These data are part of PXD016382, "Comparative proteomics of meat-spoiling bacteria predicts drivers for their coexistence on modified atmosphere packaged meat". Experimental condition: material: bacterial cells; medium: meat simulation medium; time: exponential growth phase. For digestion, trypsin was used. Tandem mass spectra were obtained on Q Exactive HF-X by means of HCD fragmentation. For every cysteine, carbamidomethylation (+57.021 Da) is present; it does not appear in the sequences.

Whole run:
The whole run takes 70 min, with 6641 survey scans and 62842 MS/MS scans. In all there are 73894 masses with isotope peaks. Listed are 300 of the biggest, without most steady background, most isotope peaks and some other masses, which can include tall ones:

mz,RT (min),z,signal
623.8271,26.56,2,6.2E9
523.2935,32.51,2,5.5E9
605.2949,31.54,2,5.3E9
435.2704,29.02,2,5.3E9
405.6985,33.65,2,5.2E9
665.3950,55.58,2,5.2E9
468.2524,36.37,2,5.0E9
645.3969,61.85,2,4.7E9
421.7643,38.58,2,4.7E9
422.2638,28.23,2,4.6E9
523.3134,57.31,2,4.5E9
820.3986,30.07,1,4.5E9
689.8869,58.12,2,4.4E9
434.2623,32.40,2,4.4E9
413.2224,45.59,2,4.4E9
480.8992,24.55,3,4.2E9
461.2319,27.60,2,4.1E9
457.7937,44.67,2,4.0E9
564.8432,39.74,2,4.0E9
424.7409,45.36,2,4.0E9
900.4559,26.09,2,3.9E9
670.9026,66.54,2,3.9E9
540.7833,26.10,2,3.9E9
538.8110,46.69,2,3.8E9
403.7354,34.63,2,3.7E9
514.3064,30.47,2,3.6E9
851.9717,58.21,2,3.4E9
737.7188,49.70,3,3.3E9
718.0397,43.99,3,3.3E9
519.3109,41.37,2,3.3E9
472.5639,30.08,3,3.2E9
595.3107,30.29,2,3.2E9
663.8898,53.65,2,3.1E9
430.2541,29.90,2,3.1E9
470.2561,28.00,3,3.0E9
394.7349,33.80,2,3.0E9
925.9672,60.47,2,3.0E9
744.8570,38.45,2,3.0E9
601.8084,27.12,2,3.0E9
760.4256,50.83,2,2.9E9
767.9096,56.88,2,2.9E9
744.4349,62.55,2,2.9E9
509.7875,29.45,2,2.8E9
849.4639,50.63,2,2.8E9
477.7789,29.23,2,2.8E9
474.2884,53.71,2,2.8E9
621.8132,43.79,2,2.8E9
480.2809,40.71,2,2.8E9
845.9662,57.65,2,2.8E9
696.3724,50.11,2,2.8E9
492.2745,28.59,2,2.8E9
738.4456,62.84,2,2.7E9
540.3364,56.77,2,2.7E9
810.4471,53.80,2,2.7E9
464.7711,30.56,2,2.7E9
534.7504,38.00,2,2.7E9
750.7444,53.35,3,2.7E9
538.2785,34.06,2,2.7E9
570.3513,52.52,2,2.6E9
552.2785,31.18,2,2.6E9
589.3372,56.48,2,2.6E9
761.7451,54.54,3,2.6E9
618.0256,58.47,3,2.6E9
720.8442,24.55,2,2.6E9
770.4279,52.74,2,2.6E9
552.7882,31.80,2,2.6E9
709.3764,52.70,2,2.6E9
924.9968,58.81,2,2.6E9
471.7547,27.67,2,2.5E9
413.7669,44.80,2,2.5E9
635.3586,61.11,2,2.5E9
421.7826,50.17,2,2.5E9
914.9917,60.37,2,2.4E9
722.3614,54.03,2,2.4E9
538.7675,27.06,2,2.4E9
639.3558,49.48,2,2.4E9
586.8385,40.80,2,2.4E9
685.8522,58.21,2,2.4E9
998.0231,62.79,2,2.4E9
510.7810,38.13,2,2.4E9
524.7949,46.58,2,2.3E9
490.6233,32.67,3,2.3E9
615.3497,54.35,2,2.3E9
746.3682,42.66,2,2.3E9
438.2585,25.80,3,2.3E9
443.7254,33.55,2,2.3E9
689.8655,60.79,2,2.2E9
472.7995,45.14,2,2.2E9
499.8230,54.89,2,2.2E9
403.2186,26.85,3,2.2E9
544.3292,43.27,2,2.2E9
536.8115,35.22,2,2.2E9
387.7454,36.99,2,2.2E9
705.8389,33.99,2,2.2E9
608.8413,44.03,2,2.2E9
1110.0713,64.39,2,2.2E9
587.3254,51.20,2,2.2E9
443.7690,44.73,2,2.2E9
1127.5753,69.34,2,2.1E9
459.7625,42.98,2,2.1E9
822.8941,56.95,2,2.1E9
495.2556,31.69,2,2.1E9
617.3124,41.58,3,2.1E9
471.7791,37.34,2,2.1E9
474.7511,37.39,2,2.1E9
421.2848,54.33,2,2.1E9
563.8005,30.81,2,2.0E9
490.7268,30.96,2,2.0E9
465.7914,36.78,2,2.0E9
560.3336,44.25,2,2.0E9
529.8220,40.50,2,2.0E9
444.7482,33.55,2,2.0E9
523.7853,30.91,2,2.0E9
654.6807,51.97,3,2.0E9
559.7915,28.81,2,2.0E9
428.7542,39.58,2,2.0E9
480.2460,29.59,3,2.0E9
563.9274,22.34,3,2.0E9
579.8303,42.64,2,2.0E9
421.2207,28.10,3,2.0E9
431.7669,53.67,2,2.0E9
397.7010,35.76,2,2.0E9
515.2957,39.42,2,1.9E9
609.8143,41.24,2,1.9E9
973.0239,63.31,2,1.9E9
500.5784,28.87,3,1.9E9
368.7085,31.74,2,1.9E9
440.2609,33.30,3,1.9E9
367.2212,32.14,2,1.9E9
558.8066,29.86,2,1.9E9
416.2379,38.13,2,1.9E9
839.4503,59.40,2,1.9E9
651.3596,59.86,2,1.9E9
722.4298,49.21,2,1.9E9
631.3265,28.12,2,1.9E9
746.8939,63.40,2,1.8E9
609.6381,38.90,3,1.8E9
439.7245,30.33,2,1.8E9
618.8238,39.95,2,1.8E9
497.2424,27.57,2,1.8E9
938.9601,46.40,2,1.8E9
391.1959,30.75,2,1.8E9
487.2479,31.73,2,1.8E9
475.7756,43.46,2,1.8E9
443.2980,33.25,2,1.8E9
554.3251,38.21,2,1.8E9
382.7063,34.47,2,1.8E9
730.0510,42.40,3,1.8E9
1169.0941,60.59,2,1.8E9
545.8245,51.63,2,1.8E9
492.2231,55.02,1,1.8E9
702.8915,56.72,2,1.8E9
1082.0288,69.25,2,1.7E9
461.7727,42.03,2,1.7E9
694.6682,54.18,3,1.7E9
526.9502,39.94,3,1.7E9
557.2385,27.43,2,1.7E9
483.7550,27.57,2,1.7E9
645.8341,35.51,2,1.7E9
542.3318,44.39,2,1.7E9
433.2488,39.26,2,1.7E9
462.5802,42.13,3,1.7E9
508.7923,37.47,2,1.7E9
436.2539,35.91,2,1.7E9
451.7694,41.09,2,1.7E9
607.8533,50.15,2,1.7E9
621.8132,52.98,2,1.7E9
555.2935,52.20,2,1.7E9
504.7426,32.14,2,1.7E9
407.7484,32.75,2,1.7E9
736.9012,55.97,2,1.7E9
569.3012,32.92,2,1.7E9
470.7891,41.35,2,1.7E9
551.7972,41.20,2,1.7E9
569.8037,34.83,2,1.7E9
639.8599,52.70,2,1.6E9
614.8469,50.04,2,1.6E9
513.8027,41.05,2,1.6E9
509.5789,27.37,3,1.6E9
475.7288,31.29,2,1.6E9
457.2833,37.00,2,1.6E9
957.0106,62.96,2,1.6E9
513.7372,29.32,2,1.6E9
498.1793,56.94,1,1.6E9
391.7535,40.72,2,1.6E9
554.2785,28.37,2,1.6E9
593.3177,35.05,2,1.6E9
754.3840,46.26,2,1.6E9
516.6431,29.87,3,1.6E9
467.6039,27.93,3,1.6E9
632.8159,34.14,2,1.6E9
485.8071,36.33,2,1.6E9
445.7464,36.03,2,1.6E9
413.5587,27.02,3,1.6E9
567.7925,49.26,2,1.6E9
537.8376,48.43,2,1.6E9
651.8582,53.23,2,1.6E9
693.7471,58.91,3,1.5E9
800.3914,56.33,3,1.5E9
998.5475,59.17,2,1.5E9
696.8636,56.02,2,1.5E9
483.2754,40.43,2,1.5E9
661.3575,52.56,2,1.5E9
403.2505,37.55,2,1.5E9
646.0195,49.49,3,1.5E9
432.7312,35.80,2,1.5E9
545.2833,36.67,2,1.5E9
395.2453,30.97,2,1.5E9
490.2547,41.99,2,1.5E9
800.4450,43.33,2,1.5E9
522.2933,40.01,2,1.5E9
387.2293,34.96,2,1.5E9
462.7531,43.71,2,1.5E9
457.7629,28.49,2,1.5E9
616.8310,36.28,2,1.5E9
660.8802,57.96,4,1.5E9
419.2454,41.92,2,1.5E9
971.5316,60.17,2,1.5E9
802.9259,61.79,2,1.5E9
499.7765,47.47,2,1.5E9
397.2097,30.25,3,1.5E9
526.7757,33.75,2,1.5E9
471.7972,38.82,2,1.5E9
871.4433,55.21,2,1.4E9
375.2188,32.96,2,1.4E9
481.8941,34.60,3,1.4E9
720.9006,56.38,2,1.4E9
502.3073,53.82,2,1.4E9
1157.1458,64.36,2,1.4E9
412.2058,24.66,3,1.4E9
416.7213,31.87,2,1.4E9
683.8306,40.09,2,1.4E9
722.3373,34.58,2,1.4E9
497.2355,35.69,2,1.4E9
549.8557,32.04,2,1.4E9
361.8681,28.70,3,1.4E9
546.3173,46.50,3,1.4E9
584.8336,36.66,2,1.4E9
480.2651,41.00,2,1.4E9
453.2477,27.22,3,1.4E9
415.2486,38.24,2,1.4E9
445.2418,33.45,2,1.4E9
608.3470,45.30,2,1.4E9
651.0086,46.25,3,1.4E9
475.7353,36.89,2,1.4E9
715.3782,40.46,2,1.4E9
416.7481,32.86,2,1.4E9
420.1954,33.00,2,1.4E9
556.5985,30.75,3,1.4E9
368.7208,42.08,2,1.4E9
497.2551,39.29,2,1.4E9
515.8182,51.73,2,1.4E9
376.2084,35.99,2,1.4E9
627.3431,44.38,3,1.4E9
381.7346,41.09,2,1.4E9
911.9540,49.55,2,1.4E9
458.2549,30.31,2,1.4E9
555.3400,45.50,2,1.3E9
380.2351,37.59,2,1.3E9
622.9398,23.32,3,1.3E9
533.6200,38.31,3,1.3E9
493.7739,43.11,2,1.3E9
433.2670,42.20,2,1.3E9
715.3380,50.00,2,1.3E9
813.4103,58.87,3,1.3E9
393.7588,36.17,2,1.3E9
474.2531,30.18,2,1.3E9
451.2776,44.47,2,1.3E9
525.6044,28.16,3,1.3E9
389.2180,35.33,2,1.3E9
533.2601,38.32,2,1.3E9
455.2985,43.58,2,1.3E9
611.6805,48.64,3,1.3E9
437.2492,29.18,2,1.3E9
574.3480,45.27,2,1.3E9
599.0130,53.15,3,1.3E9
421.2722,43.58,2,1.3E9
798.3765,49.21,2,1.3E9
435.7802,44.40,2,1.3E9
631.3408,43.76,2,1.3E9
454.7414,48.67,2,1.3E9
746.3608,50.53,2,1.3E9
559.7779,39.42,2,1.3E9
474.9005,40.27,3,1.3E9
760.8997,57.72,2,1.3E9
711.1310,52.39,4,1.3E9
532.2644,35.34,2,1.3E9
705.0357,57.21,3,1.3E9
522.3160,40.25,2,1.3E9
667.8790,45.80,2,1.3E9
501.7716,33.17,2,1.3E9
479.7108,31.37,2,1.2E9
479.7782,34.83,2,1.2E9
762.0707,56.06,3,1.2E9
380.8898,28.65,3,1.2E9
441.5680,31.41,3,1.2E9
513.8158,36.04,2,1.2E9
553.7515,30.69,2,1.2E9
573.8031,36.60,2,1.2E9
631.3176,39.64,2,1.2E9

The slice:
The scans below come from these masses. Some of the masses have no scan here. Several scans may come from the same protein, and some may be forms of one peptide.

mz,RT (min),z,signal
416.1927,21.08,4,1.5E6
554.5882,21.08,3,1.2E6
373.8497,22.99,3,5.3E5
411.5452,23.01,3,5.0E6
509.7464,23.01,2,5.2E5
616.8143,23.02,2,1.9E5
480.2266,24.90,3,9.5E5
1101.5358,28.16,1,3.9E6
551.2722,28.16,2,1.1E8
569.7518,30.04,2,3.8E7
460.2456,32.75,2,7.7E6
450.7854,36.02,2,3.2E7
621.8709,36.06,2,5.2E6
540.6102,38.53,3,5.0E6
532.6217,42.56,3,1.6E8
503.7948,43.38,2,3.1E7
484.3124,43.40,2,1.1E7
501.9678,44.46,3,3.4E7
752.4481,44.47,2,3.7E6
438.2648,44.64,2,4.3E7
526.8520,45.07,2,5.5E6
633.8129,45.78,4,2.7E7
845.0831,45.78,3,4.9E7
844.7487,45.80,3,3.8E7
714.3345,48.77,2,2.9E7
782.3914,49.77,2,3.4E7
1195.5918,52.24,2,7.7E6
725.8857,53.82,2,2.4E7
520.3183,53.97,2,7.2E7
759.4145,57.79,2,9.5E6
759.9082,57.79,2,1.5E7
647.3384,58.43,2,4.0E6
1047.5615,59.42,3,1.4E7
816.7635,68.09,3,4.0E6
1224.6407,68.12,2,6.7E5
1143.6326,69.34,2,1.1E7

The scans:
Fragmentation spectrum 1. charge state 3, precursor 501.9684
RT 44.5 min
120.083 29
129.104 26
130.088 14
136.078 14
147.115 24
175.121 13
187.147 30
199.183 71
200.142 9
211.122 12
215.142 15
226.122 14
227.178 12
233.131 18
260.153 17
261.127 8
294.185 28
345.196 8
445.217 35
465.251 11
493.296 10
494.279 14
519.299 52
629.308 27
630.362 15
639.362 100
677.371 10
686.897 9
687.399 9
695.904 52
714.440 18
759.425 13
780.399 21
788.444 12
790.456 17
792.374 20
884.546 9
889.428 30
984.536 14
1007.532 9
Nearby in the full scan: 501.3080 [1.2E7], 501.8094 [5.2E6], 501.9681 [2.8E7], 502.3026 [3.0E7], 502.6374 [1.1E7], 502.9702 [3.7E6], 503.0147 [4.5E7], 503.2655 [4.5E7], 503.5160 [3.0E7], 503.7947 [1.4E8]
Assigned peaks: 639.36 (y12++); 199.18 (a2+); 695.90 (y13++); 519.30 (y5+); 120.08 (immonium F); 294.19 (y2+); 129.10 (y1-H2O+); 147.12 (y1+); 233.13 (PY-CO internal); 714.44 (b6+); 790.46 (y8+); 260.15 (y5++); 630.36 (y12-H2O++); 136.08 (immonium Y); 226.12 (PGA internal); 130.09 (y1-NH3+); 227.18 (b2+); 677.37 (y7+); 493.30 (b9++); 687.40 (y13-H2O++ isotope); 884.55 (b8+); 686.90 (y13-H2O++); 261.13 (PY internal)
Match: IIARPYLGTPGAFK, probability 0.99

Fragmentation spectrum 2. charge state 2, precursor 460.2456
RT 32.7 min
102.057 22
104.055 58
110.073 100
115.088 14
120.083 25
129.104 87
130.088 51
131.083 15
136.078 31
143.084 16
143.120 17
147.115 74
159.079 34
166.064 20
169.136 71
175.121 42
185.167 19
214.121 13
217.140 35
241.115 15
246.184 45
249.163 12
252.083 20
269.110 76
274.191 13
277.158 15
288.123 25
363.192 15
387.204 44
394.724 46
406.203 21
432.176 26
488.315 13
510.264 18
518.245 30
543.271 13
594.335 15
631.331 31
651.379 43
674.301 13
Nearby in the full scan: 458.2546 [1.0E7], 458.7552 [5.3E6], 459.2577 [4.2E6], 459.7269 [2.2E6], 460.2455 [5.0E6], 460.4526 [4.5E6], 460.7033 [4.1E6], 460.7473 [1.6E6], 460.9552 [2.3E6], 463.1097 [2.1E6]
Assigned peaks: 110.07 (immonium H); 129.10 (y1-H2O+); 269.11 (b2+); 147.12 (y1+); 104.06 (immonium M); 130.09 (y1-NH3+); 394.72 (y6++); 246.18 (y2+); 651.38 (y5+); 136.08 (immonium Y); 432.18 (b3+); 102.06 (immonium E); 406.20 (YIE internal); 241.12 (a2+); 277.16 (YI internal); 674.30 (b5+); 488.32 (y4+); 249.16 (YI-CO internal)
Match: MHYIEVK, probability 0.99

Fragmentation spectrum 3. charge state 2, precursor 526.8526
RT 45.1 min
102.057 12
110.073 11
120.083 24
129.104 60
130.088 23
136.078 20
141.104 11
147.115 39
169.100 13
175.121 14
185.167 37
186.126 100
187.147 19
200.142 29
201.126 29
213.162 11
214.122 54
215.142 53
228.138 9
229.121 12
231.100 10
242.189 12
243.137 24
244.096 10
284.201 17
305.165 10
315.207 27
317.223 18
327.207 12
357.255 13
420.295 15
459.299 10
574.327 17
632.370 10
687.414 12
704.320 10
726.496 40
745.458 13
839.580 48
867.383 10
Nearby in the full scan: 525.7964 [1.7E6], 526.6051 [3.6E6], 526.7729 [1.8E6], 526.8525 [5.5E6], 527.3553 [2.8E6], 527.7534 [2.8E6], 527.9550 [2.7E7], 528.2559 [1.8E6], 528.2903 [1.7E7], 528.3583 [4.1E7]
Assigned peaks: 186.13 (a2+); 129.10 (y1-H2O+); 214.12 (b2+); 839.58 (y8+); 726.50 (y7+); 147.12 (y1+); 185.17 (VL-CO internal); 200.14 (y2-H2O+); 201.13 (y2-NH3+); 315.21 (y3+); 130.09 (y1-NH3+); 284.20 (LGL internal); 420.30 (y8++); 169.10 (PA internal); 242.19 (LK internal); 327.21 (b3+); 213.16 (VL internal); 141.10 (PA-CO internal)
Match: NVLGLLKPAK, probability 0.90

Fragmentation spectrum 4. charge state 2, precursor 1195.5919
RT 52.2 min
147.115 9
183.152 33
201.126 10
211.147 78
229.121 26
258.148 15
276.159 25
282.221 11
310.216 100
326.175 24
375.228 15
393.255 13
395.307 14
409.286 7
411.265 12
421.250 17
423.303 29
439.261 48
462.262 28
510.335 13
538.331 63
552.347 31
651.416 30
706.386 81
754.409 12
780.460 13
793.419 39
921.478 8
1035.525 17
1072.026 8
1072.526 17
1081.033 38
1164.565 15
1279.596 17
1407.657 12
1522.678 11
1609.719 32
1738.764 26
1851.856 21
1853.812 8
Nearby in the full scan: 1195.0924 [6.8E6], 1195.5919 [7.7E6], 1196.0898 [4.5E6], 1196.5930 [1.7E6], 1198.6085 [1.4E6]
Assigned peaks: 310.22 (PLV internal); 706.39 (y6+); 211.15 (PL internal); 538.33 (b5+); 439.26 (b4+); 793.42 (y7+); 1081.03 (y19++); 183.15 (PL-CO internal); 1609.72 (y14+); 552.35 (PLVIE internal); 651.42 (b6+); 423.30 (PLVI internal); 462.26 (y4+); 229.12 (b2+); 1738.76 (y15+); 276.16 (y2+); 326.18 (b3+); 1851.86 (y16+); 1279.60 (y11+); 1035.53 (y9+); 421.25 (b4-H2O+); 1072.53 (y19-NH3++); 375.23 (y3+); 258.15 (y2-H2O+); 1164.57 (y10+); 780.46 (b7+); 510.34 (a5+); 411.27 (a4+); 1407.66 (y12+); 1522.68 (y13+); 201.13 (a2+); 147.12 (y1+); 921.48 (y8+); 1072.03 (y19-H2O++)
Match: VEPLVIESDQDENQSPFSVEK with an M+1 precursor, probability 0.99

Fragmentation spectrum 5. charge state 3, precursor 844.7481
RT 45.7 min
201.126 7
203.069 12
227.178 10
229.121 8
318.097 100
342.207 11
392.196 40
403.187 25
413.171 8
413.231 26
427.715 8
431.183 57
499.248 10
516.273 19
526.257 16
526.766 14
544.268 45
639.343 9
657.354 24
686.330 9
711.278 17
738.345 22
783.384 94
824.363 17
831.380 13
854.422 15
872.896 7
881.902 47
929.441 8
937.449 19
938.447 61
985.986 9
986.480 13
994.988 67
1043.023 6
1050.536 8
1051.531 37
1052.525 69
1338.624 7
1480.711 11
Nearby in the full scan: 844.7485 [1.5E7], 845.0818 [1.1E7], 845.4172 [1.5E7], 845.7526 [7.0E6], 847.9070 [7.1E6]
Assigned peaks: 318.10 (b3+); 783.38 (y7+); 1052.53 (y10+); 994.99 (y19++); 938.45 (y18++); 431.18 (b4+); 881.90 (y17++); 544.27 (b5+); 392.20 (y7++); 1051.53 (y20++); 413.23 (y3+); 403.19 (a4+); 657.35 (b6+); 738.35 (y14++); 516.27 (a5+); 526.26 (b5-H2O+); 854.42 (y8+); 526.77 (y10++); 831.38 (y16++); 986.48 (y19-NH3++); 203.07 (b2+); 342.21 (DLL internal); 1480.71 (b14+); 227.18 (LL internal); 985.99 (y19-H2O++); 686.33 (y6+); 639.34 (b6-H2O+); 229.12 (DL internal); 413.17 (b4-H2O+); 929.44 (y18-H2O++); 427.72 (y8++); 1338.62 (y13+); 201.13 (DL-CO internal); 872.90 (y17-H2O++); 1043.02 (y20-NH3++)
Match: SDDLLLITADHGNDPTAPGTDHTR, probability 0.99

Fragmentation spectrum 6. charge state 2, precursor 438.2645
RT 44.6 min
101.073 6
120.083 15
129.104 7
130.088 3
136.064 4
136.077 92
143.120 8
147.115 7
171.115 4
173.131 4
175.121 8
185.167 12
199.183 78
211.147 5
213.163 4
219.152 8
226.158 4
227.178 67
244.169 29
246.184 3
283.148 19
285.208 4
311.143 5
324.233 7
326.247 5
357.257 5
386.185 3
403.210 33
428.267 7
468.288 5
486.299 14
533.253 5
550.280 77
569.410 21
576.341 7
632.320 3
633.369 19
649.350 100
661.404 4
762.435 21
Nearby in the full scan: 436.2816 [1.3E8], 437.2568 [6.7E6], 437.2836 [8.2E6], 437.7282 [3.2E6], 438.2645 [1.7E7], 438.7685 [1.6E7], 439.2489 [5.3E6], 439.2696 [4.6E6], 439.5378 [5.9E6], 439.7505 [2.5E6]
Assigned peaks: 649.35 (y6+); 199.18 (a2+); 550.28 (y5+); 227.18 (b2+); 403.21 (y4+); 762.44 (y7+); 120.08 (immonium F); 185.17 (LV-CO internal); 175.12 (y1+); 326.25 (b3+); 533.25 (y5-NH3+); 213.16 (LV internal); 632.32 (y6-NH3+); 386.19 (y4-NH3+)
Match: ILVFGGNR, probability 0.99

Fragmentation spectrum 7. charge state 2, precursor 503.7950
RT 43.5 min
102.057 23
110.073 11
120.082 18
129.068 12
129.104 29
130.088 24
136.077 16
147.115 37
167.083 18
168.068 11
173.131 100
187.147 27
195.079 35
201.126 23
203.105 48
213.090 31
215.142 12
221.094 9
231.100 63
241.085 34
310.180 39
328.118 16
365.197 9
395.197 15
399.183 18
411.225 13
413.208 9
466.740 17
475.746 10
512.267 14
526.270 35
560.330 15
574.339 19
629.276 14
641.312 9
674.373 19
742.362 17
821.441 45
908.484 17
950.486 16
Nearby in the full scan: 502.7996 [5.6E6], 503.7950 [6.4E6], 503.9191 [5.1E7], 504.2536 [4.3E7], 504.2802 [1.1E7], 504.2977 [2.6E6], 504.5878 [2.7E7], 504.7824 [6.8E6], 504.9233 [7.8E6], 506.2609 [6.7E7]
Assigned peaks: 574.34 (y5+); 136.08 (immonium Y); 221.09 (b2+)
Match: GYLVTIANR, probability 0.65

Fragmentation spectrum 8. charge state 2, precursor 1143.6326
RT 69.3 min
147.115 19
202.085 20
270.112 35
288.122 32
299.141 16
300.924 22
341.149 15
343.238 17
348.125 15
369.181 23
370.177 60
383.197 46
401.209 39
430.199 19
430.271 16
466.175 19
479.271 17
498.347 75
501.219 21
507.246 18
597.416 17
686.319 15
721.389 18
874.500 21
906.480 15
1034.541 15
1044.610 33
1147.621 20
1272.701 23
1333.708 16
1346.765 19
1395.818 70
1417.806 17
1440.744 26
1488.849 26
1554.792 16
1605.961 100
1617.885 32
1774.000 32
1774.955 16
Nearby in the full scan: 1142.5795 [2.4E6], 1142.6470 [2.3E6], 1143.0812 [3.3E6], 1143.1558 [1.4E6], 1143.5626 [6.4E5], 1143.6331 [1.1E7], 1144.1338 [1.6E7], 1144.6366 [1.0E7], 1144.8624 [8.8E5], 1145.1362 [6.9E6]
Assigned peaks: 1605.96 (y14+); 498.35 (y4+); 1395.82 (y12+); 597.42 (y5+); 348.13 (b3+); 686.32 (PDLSSW internal)
Match: MSELGYPLPDLSSWLVPLIR, probability 0.90

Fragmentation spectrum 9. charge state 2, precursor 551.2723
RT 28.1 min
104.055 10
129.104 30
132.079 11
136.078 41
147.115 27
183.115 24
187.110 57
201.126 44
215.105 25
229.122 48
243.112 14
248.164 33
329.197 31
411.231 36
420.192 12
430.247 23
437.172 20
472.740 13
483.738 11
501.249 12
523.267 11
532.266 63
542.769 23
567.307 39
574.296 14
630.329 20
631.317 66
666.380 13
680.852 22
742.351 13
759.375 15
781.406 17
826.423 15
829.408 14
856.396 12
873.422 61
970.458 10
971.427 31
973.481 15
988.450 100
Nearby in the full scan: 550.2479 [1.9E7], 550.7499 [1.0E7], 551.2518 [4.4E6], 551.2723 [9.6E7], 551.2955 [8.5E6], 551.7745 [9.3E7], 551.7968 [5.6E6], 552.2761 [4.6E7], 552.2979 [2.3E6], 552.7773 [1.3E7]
Assigned peaks: 988.45 (y8+); 631.32 (y5+); 873.42 (y7+); 229.12 (b2+); 201.13 (a2+); 136.08 (immonium Y); 411.23 (y3+); 248.16 (y2+); 971.43 (y8-NH3+); 129.10 (y1-H2O+); 147.12 (y1+); 759.38 (y6+); 574.30 (y4+); 243.11 (NQ internal); 742.35 (y6-NH3+); 856.40 (y7-NH3+)
Match: IDNQGYYTK, probability 0.99
Further peaks fit a co-eluting peptide: TGYDVHTPGR (2+, m/z 551.78): 329.20 (y3+); 430.25 (y4+); 437.17 (b4+); 567.31 (y5+); 666.38 (y6+); 781.41 (y7+)

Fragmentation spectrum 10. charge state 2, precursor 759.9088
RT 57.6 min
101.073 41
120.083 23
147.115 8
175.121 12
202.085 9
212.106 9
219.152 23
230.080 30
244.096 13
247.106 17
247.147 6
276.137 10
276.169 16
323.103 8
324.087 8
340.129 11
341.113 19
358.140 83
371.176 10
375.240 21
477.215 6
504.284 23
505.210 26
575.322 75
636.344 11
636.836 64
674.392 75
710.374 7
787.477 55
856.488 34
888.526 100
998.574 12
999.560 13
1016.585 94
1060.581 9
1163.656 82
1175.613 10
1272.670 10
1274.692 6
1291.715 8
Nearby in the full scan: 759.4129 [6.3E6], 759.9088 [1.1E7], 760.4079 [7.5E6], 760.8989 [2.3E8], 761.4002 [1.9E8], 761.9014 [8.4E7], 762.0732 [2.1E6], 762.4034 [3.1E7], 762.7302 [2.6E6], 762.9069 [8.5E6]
Assigned peaks: 636.84 (y11++); 101.07 (immonium Q); 856.49 (y7+); 219.15 (a2+); 120.08 (immonium F); 1272.67 (y11+); 1175.61 (y10+); 1060.58 (y9+); 147.12 (y1+); 710.37 (y12++); 247.15 (b2+)
Match: VFPN(+0.98)GFPQELLEK, probability 0.99

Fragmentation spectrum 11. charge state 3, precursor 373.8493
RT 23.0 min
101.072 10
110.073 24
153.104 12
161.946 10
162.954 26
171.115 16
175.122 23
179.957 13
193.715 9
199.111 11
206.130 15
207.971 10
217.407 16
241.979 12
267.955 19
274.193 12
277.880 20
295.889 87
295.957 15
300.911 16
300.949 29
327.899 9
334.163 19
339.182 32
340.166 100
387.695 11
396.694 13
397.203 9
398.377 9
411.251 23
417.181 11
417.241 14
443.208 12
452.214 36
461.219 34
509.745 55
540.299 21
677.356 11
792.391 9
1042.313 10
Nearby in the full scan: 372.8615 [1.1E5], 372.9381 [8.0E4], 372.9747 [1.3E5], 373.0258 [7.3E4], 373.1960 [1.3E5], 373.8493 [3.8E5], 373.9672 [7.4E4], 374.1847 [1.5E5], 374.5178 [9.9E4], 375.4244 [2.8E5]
Assigned peaks: 340.17 (y8+++); 509.75 (y8++); 452.21 (y7-H2O++); 461.22 (y7++); 339.18 (y5++); 110.07 (immonium H); 175.12 (y1+); 411.25 (y3+); 540.30 (y4+); 171.12 (a2+); 206.13 (y3++); 396.69 (y6++); 274.19 (y2+); 677.36 (y5+); 387.70 (y6-H2O++); 199.11 (b2+); 792.39 (y6+)
Match: TPEDHEHVR, probability 0.99

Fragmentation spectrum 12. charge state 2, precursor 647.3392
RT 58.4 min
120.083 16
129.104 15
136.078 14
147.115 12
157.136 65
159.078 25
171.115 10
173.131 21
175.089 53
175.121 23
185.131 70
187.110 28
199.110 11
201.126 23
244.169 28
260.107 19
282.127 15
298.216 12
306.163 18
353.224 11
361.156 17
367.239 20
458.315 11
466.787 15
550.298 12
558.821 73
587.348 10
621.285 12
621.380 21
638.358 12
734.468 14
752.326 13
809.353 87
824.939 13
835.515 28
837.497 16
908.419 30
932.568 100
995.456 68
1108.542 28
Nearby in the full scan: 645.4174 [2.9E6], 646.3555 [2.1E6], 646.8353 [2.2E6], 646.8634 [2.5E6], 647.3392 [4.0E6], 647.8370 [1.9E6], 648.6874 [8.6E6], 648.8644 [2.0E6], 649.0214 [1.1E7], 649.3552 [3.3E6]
Assigned peaks: 809.35 (y6+); 185.13 (b2+); 995.46 (y8+); 157.14 (a2+); 908.42 (y7+); 187.11 (SV internal); 1108.54 (y9+); 175.12 (y1+); 201.13 (LS internal); 173.13 (LS-CO internal); 367.24 (b4-H2O+); 306.16 (y2+); 752.33 (y5+); 298.22 (b3+); 621.29 (y4+)
Match: ALLSVGMWEMR with an M+1 precursor, probability 0.99

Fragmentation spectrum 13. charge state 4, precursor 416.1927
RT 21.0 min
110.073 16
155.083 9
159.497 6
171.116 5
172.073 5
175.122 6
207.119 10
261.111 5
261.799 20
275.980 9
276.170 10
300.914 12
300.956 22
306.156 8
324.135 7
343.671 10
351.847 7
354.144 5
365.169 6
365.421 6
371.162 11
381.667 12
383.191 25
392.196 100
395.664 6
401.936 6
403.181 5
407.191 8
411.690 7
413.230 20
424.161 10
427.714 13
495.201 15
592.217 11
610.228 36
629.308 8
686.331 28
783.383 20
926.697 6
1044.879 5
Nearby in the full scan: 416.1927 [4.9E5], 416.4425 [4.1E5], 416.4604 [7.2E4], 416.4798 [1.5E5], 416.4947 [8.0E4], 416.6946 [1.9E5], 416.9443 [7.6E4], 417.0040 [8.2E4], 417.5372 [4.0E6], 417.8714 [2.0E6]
Relative to scan 5, this peptide measures about 870.48 Da lighter. The peaks in common include that scan's y3+, y6+, y7+, y7++ and y8++. Moved by the same mass: scan 5's b14+ to 610.23 (b6+ here).
Assigned peaks: 392.20 (y7++); 610.23 (b6+); 686.33 (y6+); 383.19 (y7-H2O++); 413.23 (y3+); 261.80 (y7+++); 783.38 (y7+); 110.07 (immonium H); 495.20 (b5+); 427.71 (y8++); 592.22 (b6-H2O+); 371.16 (PGTD internal); 207.12 (y3++); 424.16 (DHGN internal); 276.17 (y2+); 343.67 (y6++); 155.08 (PG internal); 306.16 (y5-H2O++); 629.31 (y5+); 411.69 (precursor-H2O++++); 324.14 (b3+); 395.66 (b8-H2O++); 175.12 (y1+); 354.14 (b7++); 172.07 (GN internal)
Match: ADHGNDPTAPGTDHTR, probability 0.99

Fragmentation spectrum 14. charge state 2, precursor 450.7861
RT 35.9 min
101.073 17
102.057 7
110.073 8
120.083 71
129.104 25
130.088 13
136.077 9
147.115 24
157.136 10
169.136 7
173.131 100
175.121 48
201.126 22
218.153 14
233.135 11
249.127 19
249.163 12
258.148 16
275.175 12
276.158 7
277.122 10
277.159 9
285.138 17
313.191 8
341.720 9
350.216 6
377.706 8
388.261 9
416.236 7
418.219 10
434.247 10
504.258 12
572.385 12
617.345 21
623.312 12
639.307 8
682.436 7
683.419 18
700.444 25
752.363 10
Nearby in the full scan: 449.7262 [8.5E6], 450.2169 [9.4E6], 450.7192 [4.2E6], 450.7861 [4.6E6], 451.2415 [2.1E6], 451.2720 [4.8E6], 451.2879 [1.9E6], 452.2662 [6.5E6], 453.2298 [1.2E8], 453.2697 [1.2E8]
Assigned peaks: 173.13 (a2+); 129.10 (y1-H2O+); 700.44 (y6+); 147.12 (y1+); 201.13 (b2+); 683.42 (y6-NH3+); 101.07 (immonium Q); 258.15 (y2-NH3+); 130.09 (y1-NH3+); 572.39 (y5+); 275.18 (y2+); 388.26 (y3+); 313.19 (QAL internal)
Match: TVQALIQK, probability 0.99

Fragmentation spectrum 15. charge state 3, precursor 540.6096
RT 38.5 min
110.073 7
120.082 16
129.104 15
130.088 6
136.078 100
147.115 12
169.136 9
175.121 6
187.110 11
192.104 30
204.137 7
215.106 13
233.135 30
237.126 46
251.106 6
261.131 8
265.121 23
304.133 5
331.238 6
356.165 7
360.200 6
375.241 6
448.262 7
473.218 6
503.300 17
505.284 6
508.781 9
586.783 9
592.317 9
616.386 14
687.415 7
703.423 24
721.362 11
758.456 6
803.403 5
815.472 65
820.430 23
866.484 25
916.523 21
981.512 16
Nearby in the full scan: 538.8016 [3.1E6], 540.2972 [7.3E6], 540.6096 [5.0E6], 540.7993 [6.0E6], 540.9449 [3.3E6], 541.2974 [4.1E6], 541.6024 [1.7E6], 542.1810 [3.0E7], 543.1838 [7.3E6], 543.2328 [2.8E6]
Assigned peaks: 136.08 (immonium Y); 120.08 (immonium F); 129.10 (y1-H2O+); 147.12 (y1+); 187.11 (y2-NH3+); 586.78 (b10++); 356.17 (b6++); 110.07 (immonium H); 204.14 (y2+); 448.26 (y4+); 130.09 (y1-NH3+); 473.22 (b8++)
Match: TSNRHDYALNPFGK, probability 0.90
Further peaks fit a co-eluting peptide: YTGAENLALK (2+, m/z 540.30): 265.12 (b2+); 331.24 (y3+); 687.42 (y6+); 758.46 (y7+); 815.47 (y8+); 916.52 (y9+)

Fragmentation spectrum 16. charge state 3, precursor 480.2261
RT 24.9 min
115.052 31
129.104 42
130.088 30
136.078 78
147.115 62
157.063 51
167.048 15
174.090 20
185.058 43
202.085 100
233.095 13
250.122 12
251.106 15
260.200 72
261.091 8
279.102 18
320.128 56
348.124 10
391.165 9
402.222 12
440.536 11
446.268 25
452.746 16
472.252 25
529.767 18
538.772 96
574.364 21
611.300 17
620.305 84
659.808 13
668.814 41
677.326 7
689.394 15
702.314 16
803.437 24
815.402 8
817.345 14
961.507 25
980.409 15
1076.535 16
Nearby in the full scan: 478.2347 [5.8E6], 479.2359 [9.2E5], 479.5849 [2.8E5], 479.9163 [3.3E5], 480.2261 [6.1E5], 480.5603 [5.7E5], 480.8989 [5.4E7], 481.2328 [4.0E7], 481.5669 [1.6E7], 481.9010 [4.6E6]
Assigned peaks: -
Match: no confident match

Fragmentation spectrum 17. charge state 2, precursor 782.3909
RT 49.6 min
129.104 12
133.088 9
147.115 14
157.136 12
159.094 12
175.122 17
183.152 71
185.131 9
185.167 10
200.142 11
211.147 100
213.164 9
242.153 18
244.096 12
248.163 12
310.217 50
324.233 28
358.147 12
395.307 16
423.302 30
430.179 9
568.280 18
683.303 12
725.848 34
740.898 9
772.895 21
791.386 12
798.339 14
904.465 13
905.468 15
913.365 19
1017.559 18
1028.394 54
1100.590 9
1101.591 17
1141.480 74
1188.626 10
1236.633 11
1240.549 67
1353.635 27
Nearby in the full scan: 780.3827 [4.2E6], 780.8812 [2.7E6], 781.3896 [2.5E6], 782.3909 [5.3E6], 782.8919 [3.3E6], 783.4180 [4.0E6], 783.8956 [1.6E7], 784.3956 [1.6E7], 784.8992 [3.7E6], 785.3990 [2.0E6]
Assigned peaks: 211.15 (b2+); 1141.48 (y9+); 183.15 (a2+); 1240.55 (y10+); 1028.39 (y8+); 310.22 (PIV internal); 725.85 (y12++); 423.30 (b4+); 324.23 (b3+); 1353.64 (y11+); 913.37 (y7+); 568.28 (y4+); 175.12 (y1+); 395.31 (a4+); 798.34 (y6+); 683.30 (y5+); 185.17 (IV-CO internal); 213.16 (IV internal)
Match: IPIVLDDDDYTER, probability 0.99

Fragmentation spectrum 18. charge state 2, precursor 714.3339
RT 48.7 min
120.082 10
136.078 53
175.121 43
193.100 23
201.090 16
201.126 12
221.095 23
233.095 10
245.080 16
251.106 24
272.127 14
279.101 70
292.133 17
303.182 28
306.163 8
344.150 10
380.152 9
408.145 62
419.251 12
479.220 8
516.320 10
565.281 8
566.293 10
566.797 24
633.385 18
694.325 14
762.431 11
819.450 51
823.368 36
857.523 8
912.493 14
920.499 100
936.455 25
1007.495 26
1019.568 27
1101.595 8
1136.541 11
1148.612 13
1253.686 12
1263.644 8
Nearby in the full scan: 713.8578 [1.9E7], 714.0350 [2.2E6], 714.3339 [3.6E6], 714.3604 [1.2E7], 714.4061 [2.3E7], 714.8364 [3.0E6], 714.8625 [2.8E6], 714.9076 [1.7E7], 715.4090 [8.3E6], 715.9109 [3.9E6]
Assigned peaks: 136.08 (immonium Y); 175.12 (y1+); 823.37 (y6+); 303.18 (y2+); 1007.50 (y8+); 936.46 (y7+); 221.10 (b2+); 193.10 (a2+); 292.13 (b3+); 272.13 (AEA internal); 694.33 (y5+); 1136.54 (y9+); 120.08 (immonium F); 565.28 (y4+)
Match: GYAEAIEEFDQR, probability 0.99
Further peaks fit a co-eluting peptide: YDEVTGETILMR (2+, m/z 713.86): 279.10 (b2+); 306.16 (y2+); 408.15 (b3+); 419.25 (y3+); 633.39 (y5+); 762.43 (y6+); 819.45 (y7+); 920.50 (y8+); 1019.57 (y9+); 1148.61 (y10+); 1263.64 (y11+)

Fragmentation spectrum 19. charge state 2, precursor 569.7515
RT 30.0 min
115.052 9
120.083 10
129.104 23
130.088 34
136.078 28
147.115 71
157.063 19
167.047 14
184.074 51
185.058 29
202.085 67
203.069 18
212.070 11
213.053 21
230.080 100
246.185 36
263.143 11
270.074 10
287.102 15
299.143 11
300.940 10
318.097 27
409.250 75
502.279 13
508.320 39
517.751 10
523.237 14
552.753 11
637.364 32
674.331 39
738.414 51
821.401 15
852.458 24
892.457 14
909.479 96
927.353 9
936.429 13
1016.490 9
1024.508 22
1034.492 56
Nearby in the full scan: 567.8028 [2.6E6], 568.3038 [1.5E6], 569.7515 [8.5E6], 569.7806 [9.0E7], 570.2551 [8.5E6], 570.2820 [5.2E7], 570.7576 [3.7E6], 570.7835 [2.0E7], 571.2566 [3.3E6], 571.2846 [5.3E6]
Assigned peaks: 674.33 (y6+); 185.06 (b2-H2O+); 318.10 (b3+); 203.07 (b2+); 821.40 (y7+); 502.28 (y4+); 936.43 (y8+); 120.08 (immonium F)
Match: SDDFGDNVNR, probability 0.90
Further peaks fit a co-eluting peptide: NDGNTEVYVK (2+, m/z 569.78): 147.12 (y1+); 230.08 (b2+); 246.19 (y2+); 287.10 (b3+); 409.25 (y3+); 508.32 (y4+); 637.36 (y5+); 738.41 (y6+); 852.46 (y7+); 909.48 (y8+); 1024.51 (y9+)

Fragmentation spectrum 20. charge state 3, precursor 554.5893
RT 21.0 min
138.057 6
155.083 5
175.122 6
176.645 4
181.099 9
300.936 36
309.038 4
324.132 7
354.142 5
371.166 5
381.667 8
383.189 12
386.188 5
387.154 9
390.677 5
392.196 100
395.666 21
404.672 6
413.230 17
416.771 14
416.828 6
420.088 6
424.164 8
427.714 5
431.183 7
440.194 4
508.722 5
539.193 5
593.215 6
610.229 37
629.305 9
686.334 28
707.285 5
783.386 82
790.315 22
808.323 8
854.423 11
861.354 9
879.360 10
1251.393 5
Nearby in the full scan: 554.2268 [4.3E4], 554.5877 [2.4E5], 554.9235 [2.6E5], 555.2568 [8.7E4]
Same neutral mass as scan 13, in a different charge state and at about the same time. Shared peaks include that scan's b7++, y1+, y3+, y5+, y6+, y7+, y7++ and y8++.
Assigned peaks: 392.20 (y7++); 783.39 (y7+); 610.23 (b6+); 686.33 (y6+); 790.32 (b8-H2O+); 395.67 (b8-H2O++); 413.23 (y3+); 383.19 (y7-H2O++); 854.42 (y8+); 879.36 (b9+); 629.31 (y5+); 861.35 (b9-H2O+); 424.16 (DHGN internal); 808.32 (b8+); 431.18 (b9-H2O++); 324.13 (b3+); 404.67 (b8++); 175.12 (y1+); 155.08 (PG internal); 707.29 (b7+); 508.72 (b11-NH3++); 354.14 (b7++); 427.71 (y8++); 440.19 (b9++)
Match: ADHGNDPTAPGTDHTR, probability 0.99

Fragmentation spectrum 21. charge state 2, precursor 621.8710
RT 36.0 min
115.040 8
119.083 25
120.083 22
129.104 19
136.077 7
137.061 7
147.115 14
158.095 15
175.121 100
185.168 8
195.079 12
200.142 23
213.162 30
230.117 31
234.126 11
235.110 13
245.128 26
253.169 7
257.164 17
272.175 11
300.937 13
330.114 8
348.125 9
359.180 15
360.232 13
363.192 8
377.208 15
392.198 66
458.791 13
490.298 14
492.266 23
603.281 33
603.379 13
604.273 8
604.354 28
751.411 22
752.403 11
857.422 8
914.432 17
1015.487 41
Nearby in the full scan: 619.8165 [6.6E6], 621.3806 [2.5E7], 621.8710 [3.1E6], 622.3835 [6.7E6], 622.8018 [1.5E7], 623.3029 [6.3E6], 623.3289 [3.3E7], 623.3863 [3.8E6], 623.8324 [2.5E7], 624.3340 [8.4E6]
Assigned peaks: 175.12 (y1+); 257.16 (y2-NH3+); 158.10 (y1-NH3+); 253.17 (b2-NH3+)
Match: IRNEETILVR, probability 0.60

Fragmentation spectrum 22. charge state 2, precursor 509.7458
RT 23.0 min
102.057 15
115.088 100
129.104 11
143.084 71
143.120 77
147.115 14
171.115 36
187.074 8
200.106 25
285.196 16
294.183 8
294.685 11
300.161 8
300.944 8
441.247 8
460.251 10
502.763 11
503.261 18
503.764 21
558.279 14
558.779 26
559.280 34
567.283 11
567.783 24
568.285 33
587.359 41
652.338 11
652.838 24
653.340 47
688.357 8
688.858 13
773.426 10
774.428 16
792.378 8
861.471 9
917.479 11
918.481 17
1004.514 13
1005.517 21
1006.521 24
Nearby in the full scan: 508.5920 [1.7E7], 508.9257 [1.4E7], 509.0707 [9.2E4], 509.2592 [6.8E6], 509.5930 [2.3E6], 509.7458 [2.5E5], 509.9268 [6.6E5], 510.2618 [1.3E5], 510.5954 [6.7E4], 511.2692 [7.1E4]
Assigned peaks: 792.38 (y6+)
Match: PEDHEHVR, probability 0.50

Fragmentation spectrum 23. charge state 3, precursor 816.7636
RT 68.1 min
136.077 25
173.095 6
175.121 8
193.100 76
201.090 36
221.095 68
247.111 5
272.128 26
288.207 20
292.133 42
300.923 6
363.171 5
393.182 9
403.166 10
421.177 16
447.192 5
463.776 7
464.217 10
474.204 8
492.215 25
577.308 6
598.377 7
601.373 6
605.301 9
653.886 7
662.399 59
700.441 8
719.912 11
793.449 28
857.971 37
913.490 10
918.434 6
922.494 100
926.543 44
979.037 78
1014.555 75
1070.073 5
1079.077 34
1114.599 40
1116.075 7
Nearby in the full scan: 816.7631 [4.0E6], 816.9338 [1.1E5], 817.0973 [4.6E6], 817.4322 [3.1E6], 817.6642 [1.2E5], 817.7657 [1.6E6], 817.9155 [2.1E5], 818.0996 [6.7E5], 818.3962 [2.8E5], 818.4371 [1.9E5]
Against scan 18, the neutral mass is about 1020.62 Da heavier. Shared peaks include that scan's b2+, b3+ and y1+.
Assigned peaks: 922.49 (y15++); 979.04 (y16++); 193.10 (a2+); 1014.56 (y17++); 221.10 (b2+); 662.40 (y11++); 926.54 (y8+); 292.13 (b3+); 1114.60 (y19++); 857.97 (y14++); 201.09 (AE internal); 1079.08 (y18++); 793.45 (y13++); 272.13 (AEA internal); 136.08 (immonium Y); 492.22 (b5+); 288.21 (y2+); 421.18 (b4+); 719.91 (y12++); 913.49 (y15-H2O++); 464.22 (a5+); 403.17 (b4-H2O+); 605.30 (b6+); 393.18 (a4+); 700.44 (y6+); 175.12 (y1+); 474.20 (b5-H2O+); 463.78 (y8++); 653.89 (y11-NH3++); 577.31 (a6+); 173.10 (AE-CO internal); 601.37 (y5+); 1070.07 (y18-H2O++)
Match: GYAEAIEEFDQRLPEVLAELR, probability 0.99

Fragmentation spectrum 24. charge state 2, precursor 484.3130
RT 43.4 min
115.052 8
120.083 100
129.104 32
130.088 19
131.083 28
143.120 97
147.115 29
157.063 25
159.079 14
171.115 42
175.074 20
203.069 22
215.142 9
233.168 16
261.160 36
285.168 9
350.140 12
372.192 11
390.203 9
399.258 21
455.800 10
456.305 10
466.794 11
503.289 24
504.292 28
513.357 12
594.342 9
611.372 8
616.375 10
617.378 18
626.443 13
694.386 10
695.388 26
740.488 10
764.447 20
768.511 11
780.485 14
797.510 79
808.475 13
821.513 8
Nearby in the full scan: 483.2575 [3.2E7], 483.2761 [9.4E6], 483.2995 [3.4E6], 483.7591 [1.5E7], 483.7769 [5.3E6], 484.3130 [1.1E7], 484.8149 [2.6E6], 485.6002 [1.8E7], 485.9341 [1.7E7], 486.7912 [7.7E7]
Assigned peaks: 143.12 (a2+); 797.51 (y7+); 171.12 (b2+); 129.10 (y1-H2O+); 147.12 (y1+); 399.26 (y7++); 130.09 (y1-NH3+); 780.49 (y7-NH3+); 626.44 (y5+); 513.36 (y4+); 740.49 (y6+); 456.31 (y8++ isotope); 455.80 (y8++); 594.34 (b6-NH3+); 821.51 (b8+); 611.37 (b6+)
Match: GLGNIRPLK, probability 0.99

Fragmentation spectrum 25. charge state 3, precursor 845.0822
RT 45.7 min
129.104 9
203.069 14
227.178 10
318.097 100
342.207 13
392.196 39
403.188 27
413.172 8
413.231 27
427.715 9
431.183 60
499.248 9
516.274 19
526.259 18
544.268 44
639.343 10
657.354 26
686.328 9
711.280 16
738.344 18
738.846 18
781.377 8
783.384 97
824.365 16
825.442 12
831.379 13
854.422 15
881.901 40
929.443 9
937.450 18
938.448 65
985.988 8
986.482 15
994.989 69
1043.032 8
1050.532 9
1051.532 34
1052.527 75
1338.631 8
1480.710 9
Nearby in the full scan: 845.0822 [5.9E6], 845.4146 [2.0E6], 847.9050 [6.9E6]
Assigned peaks: 318.10 (b3+); 783.38 (y7+); 1052.53 (y10+); 994.99 (y19++); 938.45 (y18++); 431.18 (b4+); 544.27 (b5+); 881.90 (y17++); 392.20 (y7++); 1051.53 (y20++); 403.19 (a4+); 413.23 (y3+); 657.35 (b6+); 516.27 (a5+); 526.26 (b5-H2O+); 738.85 (y14++ isotope); 738.34 (y14++); 854.42 (y8+); 986.48 (y19-NH3++); 203.07 (b2+); 342.21 (DLL internal); 831.38 (y16++); 227.18 (LL internal); 639.34 (b6-H2O+); 686.33 (y6+); 427.72 (y8++); 929.44 (y18-H2O++); 1480.71 (b14+); 1338.63 (y13+); 413.17 (b4-H2O+); 985.99 (y19-H2O++)
Match: SDDLLLITADHGNDPTAPGTDHTR with an M+1 precursor, probability 0.99

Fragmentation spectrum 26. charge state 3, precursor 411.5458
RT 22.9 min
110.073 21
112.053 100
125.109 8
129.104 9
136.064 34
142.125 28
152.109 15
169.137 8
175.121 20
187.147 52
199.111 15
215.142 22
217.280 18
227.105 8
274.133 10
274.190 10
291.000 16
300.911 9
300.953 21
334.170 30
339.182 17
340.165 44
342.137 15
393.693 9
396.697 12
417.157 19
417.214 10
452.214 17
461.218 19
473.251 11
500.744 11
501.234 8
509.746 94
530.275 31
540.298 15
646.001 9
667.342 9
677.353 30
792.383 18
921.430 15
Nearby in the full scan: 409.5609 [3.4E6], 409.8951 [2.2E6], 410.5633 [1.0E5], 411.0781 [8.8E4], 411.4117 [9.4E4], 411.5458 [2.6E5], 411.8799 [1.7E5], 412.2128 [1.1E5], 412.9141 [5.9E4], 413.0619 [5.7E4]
Against scan 11, this peptide measures about 113.09 Da heavier. The two peak together, so the shorter may have broken off the longer in the ion source. Shared peaks include that scan's y4+, y5+, y5++, y6+, y6++, y7++, y8++ and y8+++.
Assigned peaks: 509.75 (y8++); 187.15 (a2+); 340.17 (y8+++); 677.35 (y5+); 215.14 (b2+); 110.07 (immonium H); 175.12 (y1+); 461.22 (y7++); 792.38 (y6+); 339.18 (y5++); 452.21 (y7-H2O++); 199.11 (TP internal); 540.30 (y4+); 342.14 (PED internal); 921.43 (y7+); 396.70 (y6++); 500.74 (y8-H2O++); 274.19 (y2+); 227.11 (PE internal); 501.23 (y8-NH3++)
Match: LTPEDHEHVR, probability 0.99

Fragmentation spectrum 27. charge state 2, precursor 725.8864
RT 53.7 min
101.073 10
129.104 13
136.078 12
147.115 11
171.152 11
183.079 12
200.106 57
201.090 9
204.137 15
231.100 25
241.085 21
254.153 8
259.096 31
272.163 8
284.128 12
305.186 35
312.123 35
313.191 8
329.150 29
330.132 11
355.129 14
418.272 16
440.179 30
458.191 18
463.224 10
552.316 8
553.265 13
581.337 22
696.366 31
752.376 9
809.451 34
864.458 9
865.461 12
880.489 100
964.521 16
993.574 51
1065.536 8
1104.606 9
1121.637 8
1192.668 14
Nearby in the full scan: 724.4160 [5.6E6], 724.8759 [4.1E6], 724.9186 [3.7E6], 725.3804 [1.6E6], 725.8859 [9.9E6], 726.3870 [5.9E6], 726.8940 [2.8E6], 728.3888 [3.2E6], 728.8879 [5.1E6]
Assigned peaks: 880.49 (y8+); 200.11 (AQ internal); 993.57 (y9+); 305.19 (y3+); 312.12 (b3-H2O+); 809.45 (y7+); 696.37 (y6+); 259.10 (b2+); 440.18 (b4-H2O+); 329.15 (EAQ internal); 231.10 (a2+); 581.34 (y5+); 241.09 (b2-H2O+); 458.19 (b4+); 418.27 (y4+); 204.14 (y2+); 1192.67 (y11+); 129.10 (y1-H2O+); 553.27 (b5-H2O+); 136.08 (immonium Y); 183.08 (EA-H2O internal); 330.13 (b3+); 147.12 (y1+); 463.22 (AIDY internal); 101.07 (immonium Q); 201.09 (EA internal); 1104.61 (y10-NH3+); 552.32 (y10-H2O++); 1121.64 (y10+); 313.19 (AQI internal); 272.16 (LTG internal); 254.15 (LTG-H2O internal)
Match: EEAQIAIDYLTGK, probability 0.99

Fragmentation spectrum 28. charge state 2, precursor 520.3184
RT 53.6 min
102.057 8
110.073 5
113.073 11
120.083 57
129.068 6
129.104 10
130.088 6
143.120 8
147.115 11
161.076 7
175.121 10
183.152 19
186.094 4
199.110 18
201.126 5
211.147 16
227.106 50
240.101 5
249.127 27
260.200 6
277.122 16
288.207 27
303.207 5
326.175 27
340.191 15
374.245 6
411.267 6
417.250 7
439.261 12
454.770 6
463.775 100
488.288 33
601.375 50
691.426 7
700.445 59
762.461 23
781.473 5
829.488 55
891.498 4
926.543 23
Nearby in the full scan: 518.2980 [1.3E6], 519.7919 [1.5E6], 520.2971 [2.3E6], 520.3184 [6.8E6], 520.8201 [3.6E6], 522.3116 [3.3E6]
Relative to scan 23, the neutral mass is about 1408.65 Da lighter. Shared peaks include scan 23's y1+, y2+, y5+, y6+, y8+ and y8++.
Assigned peaks: 463.78 (y8++); 700.45 (y6+); 829.49 (y7+); 601.38 (y5+); 227.11 (PE internal); 488.29 (y4+); 288.21 (y2+); 326.18 (PEV internal); 926.54 (y8+); 183.15 (a2+); 199.11 (PE-CO internal); 211.15 (b2+); 340.19 (b3+); 439.26 (b4+); 175.12 (y1+); 102.06 (immonium E); 417.25 (y3+); 411.27 (a4+); 454.77 (y8-H2O++)
Match: LPEVLAELR, probability 0.99
Further peaks fit a co-eluting peptide: FEAGFIAGVK (2+, m/z 519.79): 147.12 (y1+); 277.12 (b2+); 303.21 (y3+); 374.25 (y4+); 691.43 (y7+); 762.46 (y8+)

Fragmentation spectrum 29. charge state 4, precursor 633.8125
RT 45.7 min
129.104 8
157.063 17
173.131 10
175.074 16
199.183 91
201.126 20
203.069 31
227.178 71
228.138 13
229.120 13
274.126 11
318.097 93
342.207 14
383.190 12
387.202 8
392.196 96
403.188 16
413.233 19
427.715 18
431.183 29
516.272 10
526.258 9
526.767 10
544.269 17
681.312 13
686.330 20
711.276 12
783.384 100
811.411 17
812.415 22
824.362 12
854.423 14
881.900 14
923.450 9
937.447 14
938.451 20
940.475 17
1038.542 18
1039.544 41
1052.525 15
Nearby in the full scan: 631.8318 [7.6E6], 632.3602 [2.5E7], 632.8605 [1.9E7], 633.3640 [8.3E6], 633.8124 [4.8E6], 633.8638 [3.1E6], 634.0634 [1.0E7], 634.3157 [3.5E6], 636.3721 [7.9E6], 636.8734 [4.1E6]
The same neutral mass as scan 5, in a different charge state and at about the same time. Recurring here: scan 5's y7+, y7++, y8+, y8++, y10+, y10++, y17++ and y18++.
Assigned peaks: 783.38 (y7+); 392.20 (y7++); 318.10 (b3+); 199.18 (LL-CO internal); 227.18 (LL internal); 1039.54 (b10-H2O+); 203.07 (b2+); 431.18 (b4+); 938.45 (y18++); 686.33 (y6+); 201.13 (DL-CO internal); 413.23 (y3+); 427.72 (y8++); 544.27 (b5+); 175.07 (a2+); 403.19 (a4+); 1052.53 (y10+); 854.42 (y8+); 881.90 (y17++); 342.21 (DLL internal); 229.12 (DL internal); 383.19 (y7-H2O++); 526.77 (y10++); 516.27 (a5+); 526.26 (b5-H2O+)
Match: SDDLLLITADHGNDPTAPGTDHTR, probability 0.90

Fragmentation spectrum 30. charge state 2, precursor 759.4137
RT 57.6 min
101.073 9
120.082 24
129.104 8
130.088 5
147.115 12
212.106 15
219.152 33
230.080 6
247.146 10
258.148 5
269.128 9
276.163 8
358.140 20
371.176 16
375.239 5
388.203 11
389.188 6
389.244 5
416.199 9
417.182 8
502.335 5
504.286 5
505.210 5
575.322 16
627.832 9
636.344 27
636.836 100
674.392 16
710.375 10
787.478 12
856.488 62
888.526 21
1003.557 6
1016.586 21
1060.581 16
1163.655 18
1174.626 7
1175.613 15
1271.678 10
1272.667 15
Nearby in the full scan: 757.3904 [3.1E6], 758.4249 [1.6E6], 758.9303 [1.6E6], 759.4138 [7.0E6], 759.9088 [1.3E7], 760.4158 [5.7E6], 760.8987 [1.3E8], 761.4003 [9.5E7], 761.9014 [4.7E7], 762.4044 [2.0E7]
Against scan 10, the neutral mass is about 0.99 Da lighter. The peaks in common include that scan's b2+, y1+, y7+ and y9+. Shifted by that mass, divided by the ion's charge: that scan's y10+ to 1174.63, y11+ to 1271.68, y11++ to 636.34.
Assigned peaks: 856.49 (y7+); 219.15 (a2+); 636.34 (y11++); 120.08 (immonium F); 1060.58 (y9+); 147.12 (y1+); 1271.68 (y11+); 247.15 (b2+); 416.20 (FPNG internal); 269.13 (PNG internal); 101.07 (immonium Q); 627.83 (y11-NH3++); 129.10 (y1-H2O+); 1174.63 (y10+); 1003.56 (y8+); 258.15 (y2-H2O+); 502.34 (y4+); 389.24 (y3+); 130.09 (y1-NH3+)
Match: VFPNGFPQELLEK, probability 0.99

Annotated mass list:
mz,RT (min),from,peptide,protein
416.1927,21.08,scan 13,ADHGNDPTAPGTDHTR,deoB
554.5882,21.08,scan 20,ADHGNDPTAPGTDHTR,deoB
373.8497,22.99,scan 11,TPEDHEHVR,Metal ABC transporter ATP-binding protein (A0AAW9K237)
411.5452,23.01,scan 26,LTPEDHEHVR,Metal ABC transporter ATP-binding protein (A0AAW9K237)
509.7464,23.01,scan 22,PEDHEHVR (only a guess),"Metal ABC transporter ATP-binding protein (A0AAW9K237), if the peptide is right"
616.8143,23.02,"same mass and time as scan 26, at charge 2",LTPEDHEHVR,Metal ABC transporter ATP-binding protein (A0AAW9K237)
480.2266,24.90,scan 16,unknown,-
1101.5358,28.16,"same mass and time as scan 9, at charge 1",IDNQGYYTK,deoB
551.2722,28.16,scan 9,IDNQGYYTK,deoB
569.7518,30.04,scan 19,SDDFGDNVNR,UDP-glucose 4-epimerase (A0AAW9JZH4)
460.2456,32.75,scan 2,MHYIEVK,Metal ABC transporter ATP-binding protein (A0AAW9K237)
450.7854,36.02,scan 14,TVQALIQK,UDP-glucose 4-epimerase (A0AAW9JZH4)
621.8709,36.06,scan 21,IRNEETILVR (uncertain),"UDP-glucose 4-epimerase (A0AAW9JZH4), if the peptide is right"
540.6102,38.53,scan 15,TSNRHDYALNPFGK,deoB
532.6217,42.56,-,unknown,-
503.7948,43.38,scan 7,GYLVTIANR (uncertain),"UDP-glucose 4-epimerase (A0AAW9JZH4), if the peptide is right"
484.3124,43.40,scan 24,GLGNIRPLK,deoB
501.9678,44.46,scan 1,IIARPYLGTPGAFK,deoB
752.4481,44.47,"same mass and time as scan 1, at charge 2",IIARPYLGTPGAFK,deoB
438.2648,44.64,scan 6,ILVFGGNR,UDP-glucose 4-epimerase (A0AAW9JZH4)
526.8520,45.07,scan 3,NVLGLLKPAK,Metal ABC transporter ATP-binding protein (A0AAW9K237)
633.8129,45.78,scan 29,SDDLLLITADHGNDPTAPGTDHTR,deoB
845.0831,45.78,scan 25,SDDLLLITADHGNDPTAPGTDHTR with an M+1 precursor,deoB
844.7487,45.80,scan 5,SDDLLLITADHGNDPTAPGTDHTR,deoB
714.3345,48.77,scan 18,GYAEAIEEFDQR,deoB
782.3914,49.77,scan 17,IPIVLDDDDYTER,UDP-glucose 4-epimerase (A0AAW9JZH4)
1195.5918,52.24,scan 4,VEPLVIESDQDENQSPFSVEK with an M+1 precursor,UDP-glucose 4-epimerase (A0AAW9JZH4)
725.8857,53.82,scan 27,EEAQIAIDYLTGK,UDP-glucose 4-epimerase (A0AAW9JZH4)
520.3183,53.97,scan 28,LPEVLAELR,deoB
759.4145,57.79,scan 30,VFPNGFPQELLEK,deoB
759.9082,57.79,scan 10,VFPN(+0.98)GFPQELLEK,deoB
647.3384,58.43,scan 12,ALLSVGMWEMR with an M+1 precursor,Metal ABC transporter ATP-binding protein (A0AAW9K237)
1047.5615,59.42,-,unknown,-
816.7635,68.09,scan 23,GYAEAIEEFDQRLPEVLAELR,deoB
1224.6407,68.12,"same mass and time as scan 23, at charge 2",GYAEAIEEFDQRLPEVLAELR,deoB
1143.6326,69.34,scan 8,MSELGYPLPDLSSWLVPLIR,UDP-glucose 4-epimerase (A0AAW9JZH4)

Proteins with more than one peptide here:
- Scans 1, 5, 9, 10, 13, 15, 18, 20, 23, 24, 25, 28, 29 and 30: 10 peptides of Phosphopentomutase (deoB, A0AAW9K3T7). These scans cover residues 51-59, 65-73, 101-113, 192-205, 207-220 and 295-339 of its 389 residues.
- Scans 2, 3, 11, 12 and 26: 5 peptides of Metal ABC transporter ATP-binding protein (RAK27_03920, A0AAW9K237). These scans cover residues 1-7, 48-57, 110-119 and 121-131 of its 235 residues. Scan 22 may belong here too.
- Scans 4, 6, 8, 14, 17, 19 and 27: 7 peptides of UDP-glucose 4-epimerase (RAK27_15495, A0AAW9JZH4). These scans cover residues 4-11, 17-24, 37-46, 79-91, 155-167, 237-257 and 266-285 of its 295 residues. Scans 7 and 21 may belong here too.